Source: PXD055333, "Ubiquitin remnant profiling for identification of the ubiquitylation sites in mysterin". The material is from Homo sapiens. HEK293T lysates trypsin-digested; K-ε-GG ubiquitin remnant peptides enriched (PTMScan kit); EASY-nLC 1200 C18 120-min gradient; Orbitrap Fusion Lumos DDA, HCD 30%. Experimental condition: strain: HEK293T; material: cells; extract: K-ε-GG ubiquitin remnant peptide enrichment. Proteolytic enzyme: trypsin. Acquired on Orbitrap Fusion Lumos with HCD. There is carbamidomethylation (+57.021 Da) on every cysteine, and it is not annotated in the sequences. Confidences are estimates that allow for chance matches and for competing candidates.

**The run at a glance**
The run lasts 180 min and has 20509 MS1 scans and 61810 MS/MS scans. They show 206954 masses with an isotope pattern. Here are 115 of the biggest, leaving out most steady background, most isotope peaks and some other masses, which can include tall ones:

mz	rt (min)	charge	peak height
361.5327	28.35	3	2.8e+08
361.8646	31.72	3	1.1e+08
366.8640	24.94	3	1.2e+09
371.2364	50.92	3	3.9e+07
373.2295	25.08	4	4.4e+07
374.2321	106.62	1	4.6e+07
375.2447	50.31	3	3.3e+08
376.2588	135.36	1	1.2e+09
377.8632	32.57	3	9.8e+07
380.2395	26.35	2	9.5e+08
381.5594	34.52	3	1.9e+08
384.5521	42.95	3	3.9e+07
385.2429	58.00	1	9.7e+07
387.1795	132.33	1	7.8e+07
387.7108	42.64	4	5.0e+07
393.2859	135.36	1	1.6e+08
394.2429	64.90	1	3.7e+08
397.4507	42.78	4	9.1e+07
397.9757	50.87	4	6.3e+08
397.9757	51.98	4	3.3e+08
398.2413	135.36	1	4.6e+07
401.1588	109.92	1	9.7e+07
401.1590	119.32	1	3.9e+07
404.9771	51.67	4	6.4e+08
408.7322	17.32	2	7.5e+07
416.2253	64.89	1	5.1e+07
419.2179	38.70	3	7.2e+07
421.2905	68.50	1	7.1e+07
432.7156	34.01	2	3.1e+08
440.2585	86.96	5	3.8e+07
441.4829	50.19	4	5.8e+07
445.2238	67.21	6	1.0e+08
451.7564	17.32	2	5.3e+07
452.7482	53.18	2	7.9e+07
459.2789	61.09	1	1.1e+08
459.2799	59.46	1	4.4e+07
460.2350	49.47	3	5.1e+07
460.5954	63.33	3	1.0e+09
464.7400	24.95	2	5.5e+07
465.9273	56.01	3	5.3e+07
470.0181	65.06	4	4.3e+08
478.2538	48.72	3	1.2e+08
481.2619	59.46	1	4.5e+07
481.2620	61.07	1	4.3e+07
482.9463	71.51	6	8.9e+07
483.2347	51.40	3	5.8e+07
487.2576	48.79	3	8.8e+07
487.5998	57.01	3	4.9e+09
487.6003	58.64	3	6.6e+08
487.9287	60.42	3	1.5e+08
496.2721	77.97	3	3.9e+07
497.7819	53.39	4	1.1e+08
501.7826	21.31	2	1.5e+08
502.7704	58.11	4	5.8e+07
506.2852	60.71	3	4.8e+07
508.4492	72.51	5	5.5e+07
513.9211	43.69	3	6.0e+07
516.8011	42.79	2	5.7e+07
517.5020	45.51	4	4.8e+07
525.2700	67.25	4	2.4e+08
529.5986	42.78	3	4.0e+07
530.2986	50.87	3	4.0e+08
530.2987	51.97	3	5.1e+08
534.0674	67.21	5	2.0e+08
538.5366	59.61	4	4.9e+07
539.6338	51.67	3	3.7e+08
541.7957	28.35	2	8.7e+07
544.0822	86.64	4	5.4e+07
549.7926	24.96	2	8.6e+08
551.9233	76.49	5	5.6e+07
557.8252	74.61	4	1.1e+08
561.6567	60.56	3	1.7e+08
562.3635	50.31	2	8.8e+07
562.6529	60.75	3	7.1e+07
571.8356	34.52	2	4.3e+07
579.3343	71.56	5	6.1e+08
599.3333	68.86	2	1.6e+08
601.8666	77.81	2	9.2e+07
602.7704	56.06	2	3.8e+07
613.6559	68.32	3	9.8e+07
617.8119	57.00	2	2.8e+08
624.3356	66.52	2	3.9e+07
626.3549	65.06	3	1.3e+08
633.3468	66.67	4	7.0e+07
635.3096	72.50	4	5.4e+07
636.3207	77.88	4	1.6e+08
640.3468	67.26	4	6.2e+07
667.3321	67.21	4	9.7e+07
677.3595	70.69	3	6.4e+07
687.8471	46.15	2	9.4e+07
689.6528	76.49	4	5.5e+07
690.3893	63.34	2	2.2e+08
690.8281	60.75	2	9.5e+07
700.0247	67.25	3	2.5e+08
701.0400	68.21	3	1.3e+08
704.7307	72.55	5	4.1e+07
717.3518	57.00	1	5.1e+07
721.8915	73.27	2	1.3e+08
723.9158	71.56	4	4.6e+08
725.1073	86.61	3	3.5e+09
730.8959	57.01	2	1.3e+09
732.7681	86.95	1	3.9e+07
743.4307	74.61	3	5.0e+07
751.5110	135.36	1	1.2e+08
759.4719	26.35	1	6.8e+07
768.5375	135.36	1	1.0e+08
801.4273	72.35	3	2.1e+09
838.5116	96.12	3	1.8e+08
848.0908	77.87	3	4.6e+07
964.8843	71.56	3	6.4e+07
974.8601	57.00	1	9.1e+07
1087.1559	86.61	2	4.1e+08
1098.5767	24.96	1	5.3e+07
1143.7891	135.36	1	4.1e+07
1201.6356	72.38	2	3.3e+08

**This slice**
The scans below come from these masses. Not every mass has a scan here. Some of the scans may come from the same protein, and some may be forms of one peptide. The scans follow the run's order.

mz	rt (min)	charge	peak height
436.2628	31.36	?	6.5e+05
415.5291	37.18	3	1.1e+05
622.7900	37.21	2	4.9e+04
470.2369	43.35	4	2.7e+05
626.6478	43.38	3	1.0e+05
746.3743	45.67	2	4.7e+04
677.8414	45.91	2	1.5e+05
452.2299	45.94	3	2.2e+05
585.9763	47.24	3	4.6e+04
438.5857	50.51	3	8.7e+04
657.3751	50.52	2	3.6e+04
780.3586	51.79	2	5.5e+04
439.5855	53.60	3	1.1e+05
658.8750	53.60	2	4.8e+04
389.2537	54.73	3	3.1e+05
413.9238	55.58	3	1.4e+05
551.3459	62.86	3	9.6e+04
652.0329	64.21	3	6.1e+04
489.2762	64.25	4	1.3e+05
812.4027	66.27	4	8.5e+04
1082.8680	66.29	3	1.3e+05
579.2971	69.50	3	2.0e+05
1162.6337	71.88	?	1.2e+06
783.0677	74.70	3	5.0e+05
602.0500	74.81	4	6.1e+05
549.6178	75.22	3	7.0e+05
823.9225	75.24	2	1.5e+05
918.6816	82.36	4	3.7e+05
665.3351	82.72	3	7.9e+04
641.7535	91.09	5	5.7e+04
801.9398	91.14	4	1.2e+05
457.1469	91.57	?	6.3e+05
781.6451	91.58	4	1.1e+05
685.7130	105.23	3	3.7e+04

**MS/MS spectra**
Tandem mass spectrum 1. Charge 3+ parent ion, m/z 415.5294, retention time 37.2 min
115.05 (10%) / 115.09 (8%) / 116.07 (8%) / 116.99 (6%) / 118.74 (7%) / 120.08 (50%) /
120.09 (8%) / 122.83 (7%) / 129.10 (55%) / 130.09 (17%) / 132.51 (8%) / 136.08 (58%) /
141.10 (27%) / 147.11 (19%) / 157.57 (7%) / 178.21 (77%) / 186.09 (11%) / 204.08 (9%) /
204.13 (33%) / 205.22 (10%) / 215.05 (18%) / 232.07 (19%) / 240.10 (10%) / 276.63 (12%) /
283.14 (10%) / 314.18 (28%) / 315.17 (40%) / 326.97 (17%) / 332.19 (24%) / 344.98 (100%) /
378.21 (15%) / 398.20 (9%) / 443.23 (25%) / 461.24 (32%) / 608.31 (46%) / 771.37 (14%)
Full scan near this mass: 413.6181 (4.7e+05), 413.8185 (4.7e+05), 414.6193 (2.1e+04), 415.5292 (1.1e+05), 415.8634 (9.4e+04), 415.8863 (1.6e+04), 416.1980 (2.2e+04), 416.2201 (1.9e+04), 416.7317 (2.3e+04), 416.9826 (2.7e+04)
What it could be: {"ACK[GG]YFEQGK": 0.99}
From: E3 ubiquitin-protein ligase makorin-2 (MKRN2, Q9H000)
Fragment ions:
115.05 (10%) = none / 115.09 (8%) = none / 116.07 (8%) = none / 116.99 (6%) = none / 118.74 (7%) = none / 120.08 (50%) = immonium F /
120.09 (8%) = none / 122.83 (7%) = none / 129.10 (55%) = y1-H2O / 130.09 (17%) = y1-NH3 / 132.51 (8%) = none / 136.08 (58%) = immonium Y /
141.10 (27%) = none / 147.11 (19%) = y1 / 157.57 (7%) = none / 178.21 (77%) = none / 186.09 (11%) = internal-QG / 204.08 (9%) = a2 /
204.13 (33%) = y2 / 205.22 (10%) = none / 215.05 (18%) = none / 232.07 (19%) = b2 / 240.10 (10%) = none / 276.63 (12%) = none /
283.14 (10%) = none / 314.18 (28%) = y3-H2O / 315.17 (40%) = y3-NH3 / 326.97 (17%) = none / 332.19 (24%) = y3 / 344.98 (100%) = none /
378.21 (15%) = none / 398.20 (9%) = none / 443.23 (25%) = y4-H2O / 461.24 (32%) = y4 / 608.31 (46%) = y5 / 771.37 (14%) = y6

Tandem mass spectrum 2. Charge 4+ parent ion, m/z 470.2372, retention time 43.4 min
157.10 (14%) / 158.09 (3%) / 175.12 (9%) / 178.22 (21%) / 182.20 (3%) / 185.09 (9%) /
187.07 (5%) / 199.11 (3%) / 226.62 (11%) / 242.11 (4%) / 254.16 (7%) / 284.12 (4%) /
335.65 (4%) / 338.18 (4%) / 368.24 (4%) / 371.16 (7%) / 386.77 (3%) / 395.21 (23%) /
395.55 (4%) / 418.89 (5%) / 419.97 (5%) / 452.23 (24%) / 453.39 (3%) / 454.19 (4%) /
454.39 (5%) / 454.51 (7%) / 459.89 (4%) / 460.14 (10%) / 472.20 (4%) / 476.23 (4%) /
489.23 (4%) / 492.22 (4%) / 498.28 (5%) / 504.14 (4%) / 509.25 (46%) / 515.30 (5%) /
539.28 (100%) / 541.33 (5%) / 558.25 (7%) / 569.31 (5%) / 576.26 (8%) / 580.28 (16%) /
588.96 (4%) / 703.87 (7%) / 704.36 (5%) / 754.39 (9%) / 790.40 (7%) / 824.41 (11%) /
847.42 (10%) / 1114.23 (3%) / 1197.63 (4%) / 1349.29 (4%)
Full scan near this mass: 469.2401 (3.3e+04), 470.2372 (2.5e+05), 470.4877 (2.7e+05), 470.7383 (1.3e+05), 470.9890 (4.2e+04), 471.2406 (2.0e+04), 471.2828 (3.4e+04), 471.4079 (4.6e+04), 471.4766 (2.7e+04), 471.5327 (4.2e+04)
What it could be: {"SPGETSK[GG]PRPFAGGGYR": 0.99}
From: NSFL1 cofactor p47 (NSFL1C, Q9UNZ2)
Fragment ions:
157.10 (14%) = a2 / 158.09 (3%) = y1-NH3 / 175.12 (9%) = y1 / 178.22 (21%) = none / 182.20 (3%) = none / 185.09 (9%) = b2 /
187.07 (5%) = internal-GE / 199.11 (3%) = none / 226.62 (11%) = y4^2 / 242.11 (4%) = b3 / 254.16 (7%) = internal-PR / 284.12 (4%) = internal-PGE /
335.65 (4%) = none / 338.18 (4%) = y2 / 368.24 (4%) = none / 371.16 (7%) = b4 / 386.77 (3%) = none / 395.21 (23%) = y3 /
395.55 (4%) = none / 418.89 (5%) = none / 419.97 (5%) = none / 452.23 (24%) = y4 / 453.39 (3%) = none / 454.19 (4%) = b5-H2O /
454.39 (5%) = none / 454.51 (7%) = none / 459.89 (4%) = none / 460.14 (10%) = none / 472.20 (4%) = b5 / 476.23 (4%) = none /
489.23 (4%) = none / 492.22 (4%) = y5-NH3 / 498.28 (5%) = internal-PRPF / 504.14 (4%) = none / 509.25 (46%) = y5 / 515.30 (5%) = none /
539.28 (100%) = y10^2 / 541.33 (5%) = none / 558.25 (7%) = none / 569.31 (5%) = none / 576.26 (8%) = none / 580.28 (16%) = y6 /
588.96 (4%) = none / 703.87 (7%) = y12^2 / 704.36 (5%) = none / 754.39 (9%) = y13^2 / 790.40 (7%) = none / 824.41 (11%) = y8 /
847.42 (10%) = y15^2 / 1114.23 (3%) = none / 1197.63 (4%) = none / 1349.29 (4%) = none

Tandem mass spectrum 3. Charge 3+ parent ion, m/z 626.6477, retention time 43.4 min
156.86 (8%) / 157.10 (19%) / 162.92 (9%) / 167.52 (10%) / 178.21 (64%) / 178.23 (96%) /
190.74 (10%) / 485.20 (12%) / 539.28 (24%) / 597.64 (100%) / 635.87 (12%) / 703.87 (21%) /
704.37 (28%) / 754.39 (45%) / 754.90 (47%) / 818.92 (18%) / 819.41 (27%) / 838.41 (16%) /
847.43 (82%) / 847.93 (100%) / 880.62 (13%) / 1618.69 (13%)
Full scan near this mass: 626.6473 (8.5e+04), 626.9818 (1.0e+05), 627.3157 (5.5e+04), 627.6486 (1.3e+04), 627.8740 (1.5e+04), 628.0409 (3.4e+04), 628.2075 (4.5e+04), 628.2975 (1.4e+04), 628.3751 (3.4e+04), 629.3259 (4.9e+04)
Same neutral mass as scan 2, in a different charge state and at about the same time. Recurring here: scan 2's y10^2, y12^2, y13^2 and y15^2.
What it could be: {"SPGETSK[GG]PRPFAGGGYR": 0.90}
From: NSFL1 cofactor p47 (NSFL1C, Q9UNZ2)
Fragment ions:
156.86 (8%) = none / 157.10 (19%) = a2 / 162.92 (9%) = none / 167.52 (10%) = none / 178.21 (64%) = none / 178.23 (96%) = none /
190.74 (10%) = none / 485.20 (12%) = none / 539.28 (24%) = y10^2 / 597.64 (100%) = y16^3 / 635.87 (12%) = none / 703.87 (21%) = y12^2 /
704.37 (28%) = y12^2 M+1 / 754.39 (45%) = y13^2 / 754.90 (47%) = y13^2 M+1 / 818.92 (18%) = y14^2 / 819.41 (27%) = none / 838.41 (16%) = y15-H2O^2 /
847.43 (82%) = y15^2 / 847.93 (100%) = y15^2 M+1 / 880.62 (13%) = none / 1618.69 (13%) = none

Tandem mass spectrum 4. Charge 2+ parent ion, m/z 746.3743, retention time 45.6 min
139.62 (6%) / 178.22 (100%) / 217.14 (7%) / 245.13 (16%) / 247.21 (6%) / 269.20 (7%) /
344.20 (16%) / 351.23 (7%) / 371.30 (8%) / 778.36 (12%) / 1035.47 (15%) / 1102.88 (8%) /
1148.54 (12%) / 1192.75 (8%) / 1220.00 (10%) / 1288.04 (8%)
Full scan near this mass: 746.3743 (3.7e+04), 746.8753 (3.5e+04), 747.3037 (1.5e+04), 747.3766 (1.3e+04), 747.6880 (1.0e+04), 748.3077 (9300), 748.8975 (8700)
What it could be: {"MLVIEQCK[GG]NSR": 0.90}
From: T-complex protein 1 subunit epsilon (CCT5, P48643)
Fragment ions:
139.62 (6%) = none / 178.22 (100%) = none / 217.14 (7%) = a2 / 245.13 (16%) = b2 / 247.21 (6%) = none / 269.20 (7%) = none /
344.20 (16%) = b3 / 351.23 (7%) = none / 371.30 (8%) = none / 778.36 (12%) = y5 / 1035.47 (15%) = y7 / 1102.88 (8%) = none /
1148.54 (12%) = y8 / 1192.75 (8%) = none / 1220.00 (10%) = none / 1288.04 (8%) = none

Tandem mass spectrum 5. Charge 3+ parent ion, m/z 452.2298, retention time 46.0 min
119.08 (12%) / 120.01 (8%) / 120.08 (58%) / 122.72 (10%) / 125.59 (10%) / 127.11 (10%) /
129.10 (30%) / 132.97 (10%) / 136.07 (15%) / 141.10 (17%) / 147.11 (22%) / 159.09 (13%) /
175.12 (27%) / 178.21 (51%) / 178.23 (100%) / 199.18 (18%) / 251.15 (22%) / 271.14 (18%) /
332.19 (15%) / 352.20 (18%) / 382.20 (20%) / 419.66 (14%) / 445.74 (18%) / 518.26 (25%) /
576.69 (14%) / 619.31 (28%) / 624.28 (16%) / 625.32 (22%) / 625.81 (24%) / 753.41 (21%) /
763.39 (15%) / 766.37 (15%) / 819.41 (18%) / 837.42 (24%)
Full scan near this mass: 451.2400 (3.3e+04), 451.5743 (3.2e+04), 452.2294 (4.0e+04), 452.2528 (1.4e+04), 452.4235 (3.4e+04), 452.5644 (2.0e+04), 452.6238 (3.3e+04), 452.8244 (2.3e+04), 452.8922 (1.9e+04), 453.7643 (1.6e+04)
What it could be: {"GAFK[GG]AFTGEGQK": 0.99}
From: NSFL1 cofactor p47 (NSFL1C, Q9UNZ2)
Fragment ions:
119.08 (12%) = none / 120.01 (8%) = none / 120.08 (58%) = immonium F / 122.72 (10%) = none / 125.59 (10%) = none / 127.11 (10%) = none /
129.10 (30%) = y1-H2O / 132.97 (10%) = none / 136.07 (15%) = none / 141.10 (17%) = none / 147.11 (22%) = y1 / 159.09 (13%) = none /
175.12 (27%) = none / 178.21 (51%) = none / 178.23 (100%) = none / 199.18 (18%) = none / 251.15 (22%) = none / 271.14 (18%) = none /
332.19 (15%) = y3 / 352.20 (18%) = none / 382.20 (20%) = none / 419.66 (14%) = none / 445.74 (18%) = none / 518.26 (25%) = b4 /
576.69 (14%) = none / 619.31 (28%) = y6 / 624.28 (16%) = none / 625.32 (22%) = none / 625.81 (24%) = none / 753.41 (21%) = none /
763.39 (15%) = none / 766.37 (15%) = y7 / 819.41 (18%) = b7-H2O / 837.42 (24%) = b7

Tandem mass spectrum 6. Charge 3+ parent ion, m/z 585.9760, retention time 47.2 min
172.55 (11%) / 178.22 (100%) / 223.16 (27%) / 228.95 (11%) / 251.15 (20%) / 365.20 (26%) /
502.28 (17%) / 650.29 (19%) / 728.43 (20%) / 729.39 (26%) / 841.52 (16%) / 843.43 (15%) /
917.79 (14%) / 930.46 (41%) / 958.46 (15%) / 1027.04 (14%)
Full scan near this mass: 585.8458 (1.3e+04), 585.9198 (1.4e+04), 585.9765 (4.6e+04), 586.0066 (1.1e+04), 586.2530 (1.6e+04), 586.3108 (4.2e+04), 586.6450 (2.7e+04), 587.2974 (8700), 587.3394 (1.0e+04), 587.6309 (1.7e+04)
What it could be: {"HIYAK[GG]VSGGPSLEQR": 0.90}
From: Eukaryotic translation initiation factor 3 subunit L (EIF3L, Q9Y262)
Fragment ions:
172.55 (11%) = none / 178.22 (100%) = none / 223.16 (27%) = a2 / 228.95 (11%) = none / 251.15 (20%) = b2 / 365.20 (26%) = y6^2 /
502.28 (17%) = none / 650.29 (19%) = none / 728.43 (20%) = none / 729.39 (26%) = y6 / 841.52 (16%) = none / 843.43 (15%) = y8 /
917.79 (14%) = none / 930.46 (41%) = y9 / 958.46 (15%) = none / 1027.04 (14%) = none

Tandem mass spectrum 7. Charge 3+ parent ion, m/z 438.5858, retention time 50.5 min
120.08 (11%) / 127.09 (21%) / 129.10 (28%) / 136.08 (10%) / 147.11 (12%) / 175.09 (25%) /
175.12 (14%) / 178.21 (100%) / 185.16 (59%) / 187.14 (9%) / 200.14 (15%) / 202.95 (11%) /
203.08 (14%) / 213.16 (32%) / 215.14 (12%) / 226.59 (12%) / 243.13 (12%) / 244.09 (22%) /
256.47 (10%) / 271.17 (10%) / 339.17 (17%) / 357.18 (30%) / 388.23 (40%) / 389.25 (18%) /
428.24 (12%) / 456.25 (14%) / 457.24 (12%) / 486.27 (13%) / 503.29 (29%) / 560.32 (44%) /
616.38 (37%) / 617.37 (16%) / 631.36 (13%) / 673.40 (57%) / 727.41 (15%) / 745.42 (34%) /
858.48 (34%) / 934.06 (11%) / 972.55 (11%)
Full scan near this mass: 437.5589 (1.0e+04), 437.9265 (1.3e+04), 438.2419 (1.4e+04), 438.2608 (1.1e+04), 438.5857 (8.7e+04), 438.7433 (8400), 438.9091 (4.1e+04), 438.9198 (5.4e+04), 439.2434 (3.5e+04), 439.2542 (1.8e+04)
What it could be: {"VLENIELNK[GG]K": 0.99}
From: Eukaryotic translation initiation factor 3 subunit L (EIF3L, Q9Y262)
Fragment ions:
120.08 (11%) = none / 127.09 (21%) = none / 129.10 (28%) = y1-H2O / 136.08 (10%) = none / 147.11 (12%) = y1 / 175.09 (25%) = none /
175.12 (14%) = none / 178.21 (100%) = none / 185.16 (59%) = a2 / 187.14 (9%) = none / 200.14 (15%) = none / 202.95 (11%) = none /
203.08 (14%) = none / 213.16 (32%) = b2 / 215.14 (12%) = none / 226.59 (12%) = none / 243.13 (12%) = none / 244.09 (22%) = none /
256.47 (10%) = none / 271.17 (10%) = none / 339.17 (17%) = internal-LEN-H2O / 357.18 (30%) = internal-LEN / 388.23 (40%) = none / 389.25 (18%) = y2 /
428.24 (12%) = none / 456.25 (14%) = b4 / 457.24 (12%) = none / 486.27 (13%) = y3-NH3 / 503.29 (29%) = y3 / 560.32 (44%) = none /
616.38 (37%) = y4 / 617.37 (16%) = none / 631.36 (13%) = none / 673.40 (57%) = none / 727.41 (15%) = y5-H2O / 745.42 (34%) = y5 /
858.48 (34%) = none / 934.06 (11%) = none / 972.55 (11%) = y7

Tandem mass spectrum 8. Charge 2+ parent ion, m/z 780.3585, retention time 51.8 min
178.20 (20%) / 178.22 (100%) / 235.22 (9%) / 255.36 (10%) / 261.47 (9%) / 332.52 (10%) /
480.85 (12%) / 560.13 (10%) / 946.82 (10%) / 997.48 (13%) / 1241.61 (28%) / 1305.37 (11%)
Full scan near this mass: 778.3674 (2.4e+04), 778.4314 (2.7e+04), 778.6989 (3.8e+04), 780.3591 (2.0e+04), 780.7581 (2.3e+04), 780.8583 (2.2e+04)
What it could be: {"GTCPFGSK[GG]CLYR": 0.60}
From: E3 ubiquitin-protein ligase makorin-2 (MKRN2, Q9H000), if the peptide is right
Fragment ions:
178.20 (20%) = none / 178.22 (100%) = none / 235.22 (9%) = none / 255.36 (10%) = none / 261.47 (9%) = none / 332.52 (10%) = none /
480.85 (12%) = none / 560.13 (10%) = none / 946.82 (10%) = none / 997.48 (13%) = y7 / 1241.61 (28%) = y9 / 1305.37 (11%) = none

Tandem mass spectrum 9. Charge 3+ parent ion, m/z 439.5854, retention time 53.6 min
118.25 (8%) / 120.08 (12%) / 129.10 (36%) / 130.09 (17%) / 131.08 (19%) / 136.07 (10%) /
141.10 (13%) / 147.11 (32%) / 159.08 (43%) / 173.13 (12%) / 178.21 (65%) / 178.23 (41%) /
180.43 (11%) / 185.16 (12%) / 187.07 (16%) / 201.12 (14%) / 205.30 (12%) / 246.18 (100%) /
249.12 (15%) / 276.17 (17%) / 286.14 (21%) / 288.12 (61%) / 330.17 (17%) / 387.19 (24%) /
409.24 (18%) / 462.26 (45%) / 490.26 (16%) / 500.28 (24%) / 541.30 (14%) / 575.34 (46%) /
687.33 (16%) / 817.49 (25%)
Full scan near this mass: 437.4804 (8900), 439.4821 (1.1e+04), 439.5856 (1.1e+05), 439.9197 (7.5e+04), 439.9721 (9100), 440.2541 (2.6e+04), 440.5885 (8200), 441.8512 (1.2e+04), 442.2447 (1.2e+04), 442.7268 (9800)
What it could be: {"TGEVIK[GG]LTDVK": 0.99}
From: Lysosomal dipeptide transporter MFSD1 (MFSD1, Q9H3U5)
Fragment ions:
118.25 (8%) = none / 120.08 (12%) = none / 129.10 (36%) = y1-H2O / 130.09 (17%) = y1-NH3 / 131.08 (19%) = a2 / 136.07 (10%) = none /
141.10 (13%) = none / 147.11 (32%) = y1 / 159.08 (43%) = b2 / 173.13 (12%) = none / 178.21 (65%) = none / 178.23 (41%) = none /
180.43 (11%) = none / 185.16 (12%) = none / 187.07 (16%) = internal-GE / 201.12 (14%) = none / 205.30 (12%) = none / 246.18 (100%) = y2 /
249.12 (15%) = none / 276.17 (17%) = none / 286.14 (21%) = internal-GEV / 288.12 (61%) = b3 / 330.17 (17%) = internal-LTD / 387.19 (24%) = b4 /
409.24 (18%) = y6^2 / 462.26 (45%) = y4 / 490.26 (16%) = none / 500.28 (24%) = b5 / 541.30 (14%) = none / 575.34 (46%) = y5 /
687.33 (16%) = none / 817.49 (25%) = y6

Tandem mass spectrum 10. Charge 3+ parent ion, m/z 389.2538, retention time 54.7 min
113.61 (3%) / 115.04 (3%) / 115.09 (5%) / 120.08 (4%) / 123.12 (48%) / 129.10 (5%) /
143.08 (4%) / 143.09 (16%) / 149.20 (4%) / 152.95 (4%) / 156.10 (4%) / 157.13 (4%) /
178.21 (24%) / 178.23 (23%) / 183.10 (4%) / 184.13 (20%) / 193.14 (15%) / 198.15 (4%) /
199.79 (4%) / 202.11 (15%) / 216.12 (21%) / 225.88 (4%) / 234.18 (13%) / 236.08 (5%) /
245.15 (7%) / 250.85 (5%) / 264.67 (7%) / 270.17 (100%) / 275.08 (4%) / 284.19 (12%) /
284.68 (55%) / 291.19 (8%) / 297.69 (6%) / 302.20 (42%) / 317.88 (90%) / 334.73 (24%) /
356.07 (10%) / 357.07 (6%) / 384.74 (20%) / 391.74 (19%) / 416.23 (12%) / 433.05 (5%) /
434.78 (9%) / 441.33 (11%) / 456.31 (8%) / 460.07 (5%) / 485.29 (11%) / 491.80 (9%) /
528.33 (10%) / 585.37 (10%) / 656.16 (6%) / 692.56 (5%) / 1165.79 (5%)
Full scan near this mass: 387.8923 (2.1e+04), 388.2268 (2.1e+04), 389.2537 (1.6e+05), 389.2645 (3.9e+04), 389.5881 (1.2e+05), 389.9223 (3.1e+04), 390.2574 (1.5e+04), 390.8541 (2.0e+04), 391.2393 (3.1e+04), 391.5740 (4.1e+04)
What it could be: not identified

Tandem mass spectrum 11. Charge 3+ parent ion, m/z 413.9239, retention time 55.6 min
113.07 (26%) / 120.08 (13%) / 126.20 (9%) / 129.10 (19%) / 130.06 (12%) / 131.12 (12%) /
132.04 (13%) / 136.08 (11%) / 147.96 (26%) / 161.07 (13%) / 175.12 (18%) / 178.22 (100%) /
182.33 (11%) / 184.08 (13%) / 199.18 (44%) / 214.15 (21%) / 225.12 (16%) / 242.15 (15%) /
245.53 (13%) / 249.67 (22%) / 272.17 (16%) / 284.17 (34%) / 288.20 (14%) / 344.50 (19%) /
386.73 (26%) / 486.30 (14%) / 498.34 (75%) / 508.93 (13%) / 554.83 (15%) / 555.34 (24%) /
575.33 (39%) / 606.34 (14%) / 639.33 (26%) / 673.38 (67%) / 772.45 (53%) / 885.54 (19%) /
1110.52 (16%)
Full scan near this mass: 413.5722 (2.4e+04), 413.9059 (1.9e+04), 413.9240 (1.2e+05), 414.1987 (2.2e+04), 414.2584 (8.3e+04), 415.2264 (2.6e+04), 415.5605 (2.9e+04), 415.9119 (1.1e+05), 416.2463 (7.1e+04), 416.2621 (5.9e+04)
What it could be: {"IQLLVFK[GG]HK": 0.99}
From: Eukaryotic translation initiation factor 3 subunit L (EIF3L, Q9Y262)
Fragment ions:
113.07 (26%) = none / 120.08 (13%) = immonium F / 126.20 (9%) = none / 129.10 (19%) = y1-H2O / 130.06 (12%) = none / 131.12 (12%) = none /
132.04 (13%) = none / 136.08 (11%) = none / 147.96 (26%) = none / 161.07 (13%) = none / 175.12 (18%) = none / 178.22 (100%) = none /
182.33 (11%) = none / 184.08 (13%) = none / 199.18 (44%) = none / 214.15 (21%) = a2 / 225.12 (16%) = b2-NH3 / 242.15 (15%) = b2 /
245.53 (13%) = none / 249.67 (22%) = none / 272.17 (16%) = none / 284.17 (34%) = y2 / 288.20 (14%) = none / 344.50 (19%) = none /
386.73 (26%) = y5^2 / 486.30 (14%) = none / 498.34 (75%) = none / 508.93 (13%) = none / 554.83 (15%) = none / 555.34 (24%) = none /
575.33 (39%) = none / 606.34 (14%) = none / 639.33 (26%) = none / 673.38 (67%) = y4 / 772.45 (53%) = y5 / 885.54 (19%) = y6 /
1110.52 (16%) = none

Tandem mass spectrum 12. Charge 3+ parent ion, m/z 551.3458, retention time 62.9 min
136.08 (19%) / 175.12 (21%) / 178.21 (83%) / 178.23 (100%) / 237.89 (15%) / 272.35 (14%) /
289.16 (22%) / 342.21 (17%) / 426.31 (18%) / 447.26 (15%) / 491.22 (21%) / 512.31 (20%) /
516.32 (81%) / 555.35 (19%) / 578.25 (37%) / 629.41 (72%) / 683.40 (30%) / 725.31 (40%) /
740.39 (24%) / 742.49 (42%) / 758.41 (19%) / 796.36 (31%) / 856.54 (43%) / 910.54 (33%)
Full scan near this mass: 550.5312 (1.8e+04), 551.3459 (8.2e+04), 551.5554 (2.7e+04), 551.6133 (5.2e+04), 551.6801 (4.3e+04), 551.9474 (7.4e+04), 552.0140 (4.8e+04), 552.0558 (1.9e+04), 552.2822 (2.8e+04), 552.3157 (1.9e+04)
What it could be: {"KVVVEQLNLLVK[GG]R": 0.99}
From: Mannose-6-phosphate isomerase (MPI, P34949)
Fragment ions:
136.08 (19%) = none / 175.12 (21%) = y1 / 178.21 (83%) = none / 178.23 (100%) = none / 237.89 (15%) = none / 272.35 (14%) = none /
289.16 (22%) = none / 342.21 (17%) = b6^2 / 426.31 (18%) = b4 / 447.26 (15%) = b8-NH3^2 / 491.22 (21%) = none / 512.31 (20%) = b9^2 /
516.32 (81%) = y3 / 555.35 (19%) = b5 / 578.25 (37%) = none / 629.41 (72%) = y4 / 683.40 (30%) = b6 / 725.31 (40%) = none /
740.39 (24%) = none / 742.49 (42%) = y5 / 758.41 (19%) = none / 796.36 (31%) = none / 856.54 (43%) = y6 / 910.54 (33%) = b8

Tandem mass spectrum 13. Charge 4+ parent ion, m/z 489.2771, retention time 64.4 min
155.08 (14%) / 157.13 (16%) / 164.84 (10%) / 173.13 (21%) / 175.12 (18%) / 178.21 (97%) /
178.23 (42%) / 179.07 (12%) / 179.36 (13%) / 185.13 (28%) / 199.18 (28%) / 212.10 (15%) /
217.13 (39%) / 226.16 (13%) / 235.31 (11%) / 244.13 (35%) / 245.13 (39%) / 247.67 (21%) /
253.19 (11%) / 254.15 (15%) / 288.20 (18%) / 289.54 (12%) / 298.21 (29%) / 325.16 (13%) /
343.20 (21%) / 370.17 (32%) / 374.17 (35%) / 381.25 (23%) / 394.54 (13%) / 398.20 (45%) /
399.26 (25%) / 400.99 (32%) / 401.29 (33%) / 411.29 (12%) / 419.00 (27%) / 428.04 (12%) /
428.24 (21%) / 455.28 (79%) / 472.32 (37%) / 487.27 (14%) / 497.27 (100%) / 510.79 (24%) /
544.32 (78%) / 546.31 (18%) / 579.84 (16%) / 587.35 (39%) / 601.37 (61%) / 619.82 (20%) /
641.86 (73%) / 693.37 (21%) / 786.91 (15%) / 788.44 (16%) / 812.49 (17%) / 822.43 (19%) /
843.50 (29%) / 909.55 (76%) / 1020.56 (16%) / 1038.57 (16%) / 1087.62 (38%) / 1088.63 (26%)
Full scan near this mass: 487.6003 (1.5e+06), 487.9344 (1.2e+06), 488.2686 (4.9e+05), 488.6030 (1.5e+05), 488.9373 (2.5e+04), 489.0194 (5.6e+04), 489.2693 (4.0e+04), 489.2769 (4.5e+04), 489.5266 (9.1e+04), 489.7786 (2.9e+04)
What it could be: {"IAILTCPFEPPKPK[GG]TK": 0.85}
From: T-complex protein 1 subunit epsilon (CCT5, P48643)
Fragment ions:
155.08 (14%) = none / 157.13 (16%) = a2 / 164.84 (10%) = none / 173.13 (21%) = none / 175.12 (18%) = none / 178.21 (97%) = none /
178.23 (42%) = none / 179.07 (12%) = none / 179.36 (13%) = none / 185.13 (28%) = b2 / 199.18 (28%) = none / 212.10 (15%) = none /
217.13 (39%) = none / 226.16 (13%) = none / 235.31 (11%) = none / 244.13 (35%) = none / 245.13 (39%) = none / 247.67 (21%) = none /
253.19 (11%) = none / 254.15 (15%) = none / 288.20 (18%) = none / 289.54 (12%) = none / 298.21 (29%) = b3 / 325.16 (13%) = none /
343.20 (21%) = none / 370.17 (32%) = none / 374.17 (35%) = internal-PFE / 381.25 (23%) = none / 394.54 (13%) = none / 398.20 (45%) = none /
399.26 (25%) = internal-AILT / 400.99 (32%) = none / 401.29 (33%) = none / 411.29 (12%) = none / 419.00 (27%) = none / 428.04 (12%) = none /
428.24 (21%) = y10^3 / 455.28 (79%) = y7^2 / 472.32 (37%) = none / 487.27 (14%) = none / 497.27 (100%) = none / 510.79 (24%) = y8-H2O^2 /
544.32 (78%) = none / 546.31 (18%) = none / 579.84 (16%) = none / 587.35 (39%) = y4 / 601.37 (61%) = none / 619.82 (20%) = none /
641.86 (73%) = y10^2 / 693.37 (21%) = none / 786.91 (15%) = none / 788.44 (16%) = none / 812.49 (17%) = y6 / 822.43 (19%) = none /
843.50 (29%) = none / 909.55 (76%) = y7 / 1020.56 (16%) = none / 1038.57 (16%) = none / 1087.62 (38%) = none / 1088.63 (26%) = none

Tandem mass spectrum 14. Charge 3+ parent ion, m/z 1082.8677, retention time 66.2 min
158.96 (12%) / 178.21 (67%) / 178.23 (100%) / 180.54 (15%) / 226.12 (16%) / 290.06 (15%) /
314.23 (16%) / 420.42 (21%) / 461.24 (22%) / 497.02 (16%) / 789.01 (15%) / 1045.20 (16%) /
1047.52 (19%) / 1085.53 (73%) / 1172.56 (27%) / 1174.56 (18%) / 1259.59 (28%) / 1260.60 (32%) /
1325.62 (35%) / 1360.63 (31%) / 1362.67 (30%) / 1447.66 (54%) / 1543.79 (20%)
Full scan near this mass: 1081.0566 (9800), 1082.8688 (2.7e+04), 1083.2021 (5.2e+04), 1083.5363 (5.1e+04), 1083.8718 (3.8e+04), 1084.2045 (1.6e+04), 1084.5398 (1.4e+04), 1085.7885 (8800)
What it could be: {"AFTGEGQK[GG]LGSTAPQVLSTSSPAQQAENEAK": 0.60}
From: NSFL1 cofactor p47 (NSFL1C, Q9UNZ2), if the peptide is right
Fragment ions:
158.96 (12%) = none / 178.21 (67%) = none / 178.23 (100%) = none / 180.54 (15%) = none / 226.12 (16%) = none / 290.06 (15%) = none /
314.23 (16%) = none / 420.42 (21%) = none / 461.24 (22%) = y4 / 497.02 (16%) = none / 789.01 (15%) = none / 1045.20 (16%) = none /
1047.52 (19%) = none / 1085.53 (73%) = y10 / 1172.56 (27%) = y11 / 1174.56 (18%) = none / 1259.59 (28%) = y12 / 1260.60 (32%) = y12 M+1 /
1325.62 (35%) = none / 1360.63 (31%) = y13 / 1362.67 (30%) = b13 / 1447.66 (54%) = y14 / 1543.79 (20%) = none

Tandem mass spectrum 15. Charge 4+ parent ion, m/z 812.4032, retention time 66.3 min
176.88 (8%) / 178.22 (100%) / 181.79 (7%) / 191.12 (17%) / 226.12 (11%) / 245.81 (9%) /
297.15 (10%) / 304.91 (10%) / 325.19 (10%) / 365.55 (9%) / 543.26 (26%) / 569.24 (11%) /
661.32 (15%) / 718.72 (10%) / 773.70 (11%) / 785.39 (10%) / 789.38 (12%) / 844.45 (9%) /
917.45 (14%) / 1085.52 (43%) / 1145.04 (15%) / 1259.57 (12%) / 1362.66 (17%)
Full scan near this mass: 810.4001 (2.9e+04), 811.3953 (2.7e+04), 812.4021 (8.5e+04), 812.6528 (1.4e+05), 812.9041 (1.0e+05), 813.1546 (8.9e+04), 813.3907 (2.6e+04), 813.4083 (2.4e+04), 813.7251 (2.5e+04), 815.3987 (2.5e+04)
What it could be: {"AFTGEGQK[GG]LGSTAPQVLSTSSPAQQAENEAK": 0.60}
From: NSFL1 cofactor p47 (NSFL1C, Q9UNZ2), if the peptide is right
Fragment ions:
176.88 (8%) = none / 178.22 (100%) = none / 181.79 (7%) = none / 191.12 (17%) = a2 / 226.12 (11%) = internal-PQ / 245.81 (9%) = none /
297.15 (10%) = none / 304.91 (10%) = none / 325.19 (10%) = internal-PQV / 365.55 (9%) = none / 543.26 (26%) = y10^2 / 569.24 (11%) = none /
661.32 (15%) = y6 / 718.72 (10%) = none / 773.70 (11%) = none / 785.39 (10%) = b15-H2O^2 / 789.38 (12%) = y7 / 844.45 (9%) = none /
917.45 (14%) = y8 / 1085.52 (43%) = y10 / 1145.04 (15%) = none / 1259.57 (12%) = y12 / 1362.66 (17%) = b13

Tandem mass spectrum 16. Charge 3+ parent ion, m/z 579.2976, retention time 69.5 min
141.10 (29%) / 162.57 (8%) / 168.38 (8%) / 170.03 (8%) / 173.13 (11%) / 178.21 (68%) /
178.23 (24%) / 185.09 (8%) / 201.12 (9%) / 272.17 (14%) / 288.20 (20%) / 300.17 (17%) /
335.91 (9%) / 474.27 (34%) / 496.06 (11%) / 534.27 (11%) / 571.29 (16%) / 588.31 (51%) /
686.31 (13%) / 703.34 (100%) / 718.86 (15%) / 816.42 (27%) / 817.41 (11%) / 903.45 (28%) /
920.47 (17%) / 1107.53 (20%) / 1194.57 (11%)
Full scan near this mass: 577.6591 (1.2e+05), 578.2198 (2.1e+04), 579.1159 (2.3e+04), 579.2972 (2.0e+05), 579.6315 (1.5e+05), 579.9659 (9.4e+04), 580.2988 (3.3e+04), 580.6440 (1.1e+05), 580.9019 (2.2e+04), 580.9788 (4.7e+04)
What it could be: {"LWK[GG]SGFSLDNGELR": 0.99}
From: NSFL1 cofactor p47 (NSFL1C, Q9UNZ2)
Fragment ions:
141.10 (29%) = none / 162.57 (8%) = none / 168.38 (8%) = none / 170.03 (8%) = none / 173.13 (11%) = internal-SL-CO / 178.21 (68%) = none /
178.23 (24%) = none / 185.09 (8%) = none / 201.12 (9%) = internal-SL / 272.17 (14%) = a2 / 288.20 (20%) = y2 / 300.17 (17%) = b2 /
335.91 (9%) = none / 474.27 (34%) = y4 / 496.06 (11%) = none / 534.27 (11%) = internal-K[GG]SGF / 571.29 (16%) = y5-NH3 / 588.31 (51%) = y5 /
686.31 (13%) = y6-NH3 / 703.34 (100%) = y6 / 718.86 (15%) = y12^2 / 816.42 (27%) = y7 / 817.41 (11%) = none / 903.45 (28%) = y8 /
920.47 (17%) = b7 / 1107.53 (20%) = y10 / 1194.57 (11%) = y11

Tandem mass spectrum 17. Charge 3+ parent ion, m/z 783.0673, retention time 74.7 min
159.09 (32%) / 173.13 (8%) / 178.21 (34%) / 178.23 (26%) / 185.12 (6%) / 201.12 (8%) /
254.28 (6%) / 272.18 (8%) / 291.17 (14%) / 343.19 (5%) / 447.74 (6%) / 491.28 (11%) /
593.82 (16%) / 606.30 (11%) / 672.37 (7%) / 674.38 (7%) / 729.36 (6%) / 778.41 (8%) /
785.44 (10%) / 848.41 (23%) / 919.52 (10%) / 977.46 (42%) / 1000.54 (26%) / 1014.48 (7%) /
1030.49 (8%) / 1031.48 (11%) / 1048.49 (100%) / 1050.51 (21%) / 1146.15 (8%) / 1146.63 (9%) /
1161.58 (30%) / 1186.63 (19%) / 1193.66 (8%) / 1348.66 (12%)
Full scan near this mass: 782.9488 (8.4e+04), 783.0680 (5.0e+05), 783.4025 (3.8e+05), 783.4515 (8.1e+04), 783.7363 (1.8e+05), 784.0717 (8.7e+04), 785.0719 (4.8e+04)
What it could be: {"ISQK[GG]TLSQWIAENQDSLGSK": 0.99}
From: Mannose-6-phosphate isomerase (MPI, P34949)
Fragment ions:
159.09 (32%) = immonium W / 173.13 (8%) = a2 / 178.21 (34%) = none / 178.23 (26%) = none / 185.12 (6%) = none / 201.12 (8%) = b2 /
254.28 (6%) = none / 272.18 (8%) = none / 291.17 (14%) = y3 / 343.19 (5%) = none / 447.74 (6%) = none / 491.28 (11%) = y5 /
593.82 (16%) = b9^2 / 606.30 (11%) = y6 / 672.37 (7%) = b5 / 674.38 (7%) = none / 729.36 (6%) = y13-H2O^2 / 778.41 (8%) = none /
785.44 (10%) = b6 / 848.41 (23%) = y8 / 919.52 (10%) = none / 977.46 (42%) = y9 / 1000.54 (26%) = b8 / 1014.48 (7%) = none /
1030.49 (8%) = y10-H2O / 1031.48 (11%) = y10-NH3 / 1048.49 (100%) = y10 / 1050.51 (21%) = none / 1146.15 (8%) = none / 1146.63 (9%) = none /
1161.58 (30%) = y11 / 1186.63 (19%) = b9 / 1193.66 (8%) = none / 1348.66 (12%) = none

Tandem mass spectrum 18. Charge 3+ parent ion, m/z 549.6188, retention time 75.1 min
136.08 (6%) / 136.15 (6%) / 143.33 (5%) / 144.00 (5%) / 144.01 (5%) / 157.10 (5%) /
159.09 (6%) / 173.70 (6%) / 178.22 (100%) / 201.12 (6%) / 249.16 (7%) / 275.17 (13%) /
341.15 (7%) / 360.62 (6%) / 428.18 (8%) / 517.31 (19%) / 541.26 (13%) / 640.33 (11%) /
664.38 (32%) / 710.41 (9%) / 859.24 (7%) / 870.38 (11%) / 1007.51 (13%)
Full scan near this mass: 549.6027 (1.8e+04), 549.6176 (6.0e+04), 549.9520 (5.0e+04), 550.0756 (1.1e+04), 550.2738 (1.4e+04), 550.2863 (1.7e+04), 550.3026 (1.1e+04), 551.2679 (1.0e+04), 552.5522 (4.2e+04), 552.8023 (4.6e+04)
What it could be: {"SPNELVDDLFK[GG]GAK": 0.99}
From: NSFL1 cofactor p47 (NSFL1C, Q9UNZ2)
Fragment ions:
136.08 (6%) = none / 136.15 (6%) = none / 143.33 (5%) = none / 144.00 (5%) = none / 144.01 (5%) = none / 157.10 (5%) = a2 /
159.09 (6%) = none / 173.70 (6%) = none / 178.22 (100%) = none / 201.12 (6%) = y2-NH3 / 249.16 (7%) = none / 275.17 (13%) = y3 /
341.15 (7%) = none / 360.62 (6%) = none / 428.18 (8%) = b4 / 517.31 (19%) = y4 / 541.26 (13%) = b5 / 640.33 (11%) = b6 /
664.38 (32%) = y5 / 710.41 (9%) = none / 859.24 (7%) = none / 870.38 (11%) = b8 / 1007.51 (13%) = y8

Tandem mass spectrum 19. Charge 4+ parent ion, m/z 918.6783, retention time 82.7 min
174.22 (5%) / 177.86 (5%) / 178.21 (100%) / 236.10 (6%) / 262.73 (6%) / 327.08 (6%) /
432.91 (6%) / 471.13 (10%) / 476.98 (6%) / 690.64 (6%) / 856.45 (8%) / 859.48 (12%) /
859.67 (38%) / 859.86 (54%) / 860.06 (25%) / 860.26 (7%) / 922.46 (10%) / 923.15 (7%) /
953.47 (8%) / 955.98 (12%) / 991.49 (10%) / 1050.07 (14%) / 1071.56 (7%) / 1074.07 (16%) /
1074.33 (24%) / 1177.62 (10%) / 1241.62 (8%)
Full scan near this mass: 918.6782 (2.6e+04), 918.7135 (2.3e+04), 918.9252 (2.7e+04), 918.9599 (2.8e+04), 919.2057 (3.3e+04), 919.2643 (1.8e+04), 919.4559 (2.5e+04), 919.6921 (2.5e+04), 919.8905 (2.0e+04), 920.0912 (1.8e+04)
What it could be: {"K[GG]TQPSMVSNPGSCSDPQPSPEM[Oxidation]KPHSYLDAIR": 0.55, "K[GG]TQPSM[Oxidation]VSNPGSCSDPQPSPEMKPHSYLDAIR": 0.05}
The doubt is over which residue is modified.
From: E3 ubiquitin-protein ligase makorin-2 (MKRN2, Q9H000), if the peptide is right
Fragment ions for the leading candidate:
174.22 (5%) = none / 177.86 (5%) = none / 178.21 (100%) = none / 236.10 (6%) = none / 262.73 (6%) = none / 327.08 (6%) = none /
432.91 (6%) = none / 471.13 (10%) = none / 476.98 (6%) = none / 690.64 (6%) = none / 856.45 (8%) = none / 859.48 (12%) = none /
859.67 (38%) = none / 859.86 (54%) = none / 860.06 (25%) = none / 860.26 (7%) = none / 922.46 (10%) = none / 923.15 (7%) = none /
953.47 (8%) = none / 955.98 (12%) = none / 991.49 (10%) = y17^2 / 1050.07 (14%) = none / 1071.56 (7%) = y9 / 1074.07 (16%) = none /
1074.33 (24%) = none / 1177.62 (10%) = none / 1241.62 (8%) = b11

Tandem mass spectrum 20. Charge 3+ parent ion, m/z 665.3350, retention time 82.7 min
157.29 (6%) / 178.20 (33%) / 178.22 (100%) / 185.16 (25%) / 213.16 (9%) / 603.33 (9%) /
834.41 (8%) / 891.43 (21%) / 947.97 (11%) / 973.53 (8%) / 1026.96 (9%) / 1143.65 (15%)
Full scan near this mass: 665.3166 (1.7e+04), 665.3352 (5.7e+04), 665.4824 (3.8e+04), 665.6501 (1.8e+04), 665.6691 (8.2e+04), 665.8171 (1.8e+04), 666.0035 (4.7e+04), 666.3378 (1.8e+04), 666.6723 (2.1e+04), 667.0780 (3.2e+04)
What it could be: {"VLDSFCEGLK[GG]QLDDLK": 0.90}
From: Hemoglobin fetal subunit beta (P02081, Bos taurus) (or a close relative), a common contaminant
Fragment ions:
157.29 (6%) = none / 178.20 (33%) = none / 178.22 (100%) = none / 185.16 (25%) = a2 / 213.16 (9%) = b2 / 603.33 (9%) = y5 /
834.41 (8%) = none / 891.43 (21%) = y14^2 / 947.97 (11%) = y15^2 / 973.53 (8%) = y7 / 1026.96 (9%) = none / 1143.65 (15%) = y9

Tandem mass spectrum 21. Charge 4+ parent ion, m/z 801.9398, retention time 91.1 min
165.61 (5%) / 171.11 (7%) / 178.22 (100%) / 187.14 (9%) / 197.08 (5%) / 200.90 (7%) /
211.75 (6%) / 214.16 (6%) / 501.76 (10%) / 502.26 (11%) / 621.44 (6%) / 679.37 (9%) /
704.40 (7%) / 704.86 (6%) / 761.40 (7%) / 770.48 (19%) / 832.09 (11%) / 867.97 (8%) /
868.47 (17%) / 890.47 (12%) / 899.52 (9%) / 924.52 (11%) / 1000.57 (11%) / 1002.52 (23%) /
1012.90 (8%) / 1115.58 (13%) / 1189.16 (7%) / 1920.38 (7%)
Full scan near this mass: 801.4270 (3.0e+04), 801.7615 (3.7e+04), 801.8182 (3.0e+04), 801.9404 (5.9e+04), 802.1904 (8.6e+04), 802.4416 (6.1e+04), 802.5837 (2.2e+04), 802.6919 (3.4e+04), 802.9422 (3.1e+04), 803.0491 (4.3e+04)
What it could be: {"VAIEHLDKISDSVLVDIK[GG]DTEPLIQTAK": 0.85}
From: T-complex protein 1 subunit epsilon (CCT5, P48643)
Fragment ions:
165.61 (5%) = none / 171.11 (7%) = b2 / 178.22 (100%) = none / 187.14 (9%) = none / 197.08 (5%) = none / 200.90 (7%) = none /
211.75 (6%) = none / 214.16 (6%) = none / 501.76 (10%) = none / 502.26 (11%) = none / 621.44 (6%) = none / 679.37 (9%) = y11^2 /
704.40 (7%) = none / 704.86 (6%) = none / 761.40 (7%) = none / 770.48 (19%) = y7 / 832.09 (11%) = none / 867.97 (8%) = b16^2 /
868.47 (17%) = none / 890.47 (12%) = none / 899.52 (9%) = y8 / 924.52 (11%) = b17^2 / 1000.57 (11%) = y9 / 1002.52 (23%) = none /
1012.90 (8%) = none / 1115.58 (13%) = y10 / 1189.16 (7%) = none / 1920.38 (7%) = none

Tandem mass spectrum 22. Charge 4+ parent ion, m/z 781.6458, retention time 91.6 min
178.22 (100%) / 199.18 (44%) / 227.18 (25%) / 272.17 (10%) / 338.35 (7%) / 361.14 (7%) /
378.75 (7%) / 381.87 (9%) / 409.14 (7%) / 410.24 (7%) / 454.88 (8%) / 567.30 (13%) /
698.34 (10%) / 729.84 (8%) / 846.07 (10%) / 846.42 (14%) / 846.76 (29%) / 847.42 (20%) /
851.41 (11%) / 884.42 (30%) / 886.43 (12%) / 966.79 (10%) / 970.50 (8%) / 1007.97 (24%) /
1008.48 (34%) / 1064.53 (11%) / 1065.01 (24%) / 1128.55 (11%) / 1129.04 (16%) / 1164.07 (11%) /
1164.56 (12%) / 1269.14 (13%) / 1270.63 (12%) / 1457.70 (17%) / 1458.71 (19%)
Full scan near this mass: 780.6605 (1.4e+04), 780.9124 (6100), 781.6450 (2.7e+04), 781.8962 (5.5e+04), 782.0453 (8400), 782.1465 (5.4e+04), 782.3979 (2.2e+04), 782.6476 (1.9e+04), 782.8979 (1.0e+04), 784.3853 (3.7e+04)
What it could be: {"LLASSDPLAQIAEDK[GG]PYAELWMGTHPR": 0.90}
From: Mannose-6-phosphate isomerase (MPI, P34949)
Fragment ions:
178.22 (100%) = none / 199.18 (44%) = a2 / 227.18 (25%) = b2 / 272.17 (10%) = y2 / 338.35 (7%) = none / 361.14 (7%) = internal-ASSD /
378.75 (7%) = none / 381.87 (9%) = none / 409.14 (7%) = none / 410.24 (7%) = internal-PLAQ / 454.88 (8%) = none / 567.30 (13%) = y5 /
698.34 (10%) = y6 / 729.84 (8%) = none / 846.07 (10%) = none / 846.42 (14%) = y21^3 / 846.76 (29%) = y21^3 M+1 / 847.42 (20%) = none /
851.41 (11%) = none / 884.42 (30%) = y7 / 886.43 (12%) = none / 966.79 (10%) = none / 970.50 (8%) = none / 1007.97 (24%) = y16^2 /
1008.48 (34%) = none / 1064.53 (11%) = y17^2 / 1065.01 (24%) = none / 1128.55 (11%) = y18^2 / 1129.04 (16%) = none / 1164.07 (11%) = y19^2 /
1164.56 (12%) = none / 1269.14 (13%) = y21^2 / 1270.63 (12%) = b22-NH3^2 / 1457.70 (17%) = y12 / 1458.71 (19%) = y12 M+1

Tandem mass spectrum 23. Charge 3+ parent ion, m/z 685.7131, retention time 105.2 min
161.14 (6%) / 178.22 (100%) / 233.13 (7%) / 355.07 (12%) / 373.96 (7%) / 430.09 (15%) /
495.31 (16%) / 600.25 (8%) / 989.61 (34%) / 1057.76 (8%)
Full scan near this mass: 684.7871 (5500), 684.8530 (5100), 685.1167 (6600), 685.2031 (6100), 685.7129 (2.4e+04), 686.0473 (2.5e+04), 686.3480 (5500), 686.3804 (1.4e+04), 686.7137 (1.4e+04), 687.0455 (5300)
What it could be: {"MLM[Oxidation]M[Oxidation]MALLVPLVYTIKR": 0.15, "MLM[Oxidation]MM[Oxidation]ALLVPLVYTIKR": 0.10, "MLMM[Oxidation]M[Oxidation]ALLVPLVYTIKR": 0.10, "M[Oxidation]LM[Oxidation]MMALLVPLVYTIKR": 0.10}
The doubt is over which residue is modified.
From: Cytochrome c1, heme protein, mitochondrial (CYC1, P08574), if the peptide is right
Fragment ions for the leading candidate:
161.14 (6%) = none / 178.22 (100%) = none / 233.13 (7%) = none / 355.07 (12%) = none / 373.96 (7%) = none / 430.09 (15%) = none /
495.31 (16%) = y8^2 / 600.25 (8%) = none / 989.61 (34%) = y8 / 1057.76 (8%) = none

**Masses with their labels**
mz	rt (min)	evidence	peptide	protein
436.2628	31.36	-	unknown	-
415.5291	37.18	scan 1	ACK[GG]YFEQGK	MKRN2
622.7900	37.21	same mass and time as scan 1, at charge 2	ACK[GG]YFEQGK	MKRN2
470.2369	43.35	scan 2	SPGETSK[GG]PRPFAGGGYR	NSFL1C
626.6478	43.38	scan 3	SPGETSK[GG]PRPFAGGGYR	NSFL1C
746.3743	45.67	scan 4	MLVIEQCK[GG]NSR	CCT5
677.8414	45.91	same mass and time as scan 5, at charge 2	GAFK[GG]AFTGEGQK	NSFL1C
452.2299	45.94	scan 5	GAFK[GG]AFTGEGQK	NSFL1C
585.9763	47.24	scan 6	HIYAK[GG]VSGGPSLEQR	EIF3L
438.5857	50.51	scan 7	VLENIELNK[GG]K	EIF3L
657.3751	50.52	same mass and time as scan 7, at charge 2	VLENIELNK[GG]K	EIF3L
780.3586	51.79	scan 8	GTCPFGSK[GG]CLYR (uncertain)	MKRN2, if the peptide is right
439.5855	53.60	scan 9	TGEVIK[GG]LTDVK	MFSD1
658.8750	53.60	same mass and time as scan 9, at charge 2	TGEVIK[GG]LTDVK	MFSD1
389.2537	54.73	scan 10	unknown	-
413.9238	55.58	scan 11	IQLLVFK[GG]HK	EIF3L
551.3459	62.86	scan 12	KVVVEQLNLLVK[GG]R	MPI
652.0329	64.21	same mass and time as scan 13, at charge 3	IAILTCPFEPPKPK[GG]TK	CCT5
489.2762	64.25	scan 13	IAILTCPFEPPKPK[GG]TK	CCT5
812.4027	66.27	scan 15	AFTGEGQK[GG]LGSTAPQVLSTSSPAQQAENEAK (uncertain)	NSFL1C, if the peptide is right
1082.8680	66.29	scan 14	AFTGEGQK[GG]LGSTAPQVLSTSSPAQQAENEAK (uncertain)	NSFL1C, if the peptide is right
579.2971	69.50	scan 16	LWK[GG]SGFSLDNGELR	NSFL1C
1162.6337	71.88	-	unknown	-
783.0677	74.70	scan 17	ISQK[GG]TLSQWIAENQDSLGSK	MPI
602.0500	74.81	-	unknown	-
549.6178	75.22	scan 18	SPNELVDDLFK[GG]GAK	NSFL1C
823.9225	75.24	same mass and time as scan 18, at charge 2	SPNELVDDLFK[GG]GAK	NSFL1C
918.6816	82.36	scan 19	K[GG]TQPSMVSNPGSCSDPQPSPEM[Oxidation]KPHSYLDAIR (uncertain)	MKRN2, if the peptide is right
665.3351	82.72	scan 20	VLDSFCEGLK[GG]QLDDLK	Hemoglobin fetal subunit beta (P02081) of Bos taurus (or a close relative), a contaminant
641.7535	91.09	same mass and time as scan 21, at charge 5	VAIEHLDKISDSVLVDIK[GG]DTEPLIQTAK	CCT5
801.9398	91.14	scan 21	VAIEHLDKISDSVLVDIK[GG]DTEPLIQTAK	CCT5
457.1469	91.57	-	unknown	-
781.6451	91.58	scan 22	LLASSDPLAQIAEDK[GG]PYAELWMGTHPR	MPI
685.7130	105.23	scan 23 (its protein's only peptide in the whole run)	MLM[Oxidation]M[Oxidation]MALLVPLVYTIKR (only a guess)	CYC1, if the peptide is right (rests on one peptide)

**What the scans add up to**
- Scans 2, 3, 5, 16 and 18: 4 peptides of NSFL1 cofactor p47 (NSFL1C, Q9UNZ2). These scans cover residues 114-127, 140-156, 186-199 and 248-259 of its 370 residues. Scans 14 and 15 may belong here too.
- Scans 4, 13 and 21: 3 peptides of T-complex protein 1 subunit epsilon (CCT5, P48643). These scans cover residues 143-170, 248-263 and 371-381 of its 541 residues.
- Scans 6, 7 and 11: 3 peptides of Eukaryotic translation initiation factor 3 subunit L (EIF3L, Q9Y262). These scans cover residues 139-153, 293-302 and 488-496 of its 564 residues.
- Scans 12, 17 and 22: 3 peptides of Mannose-6-phosphate isomerase (MPI, P34949). These scans cover residues 30-56, 66-85 and 207-219 of its 423 residues.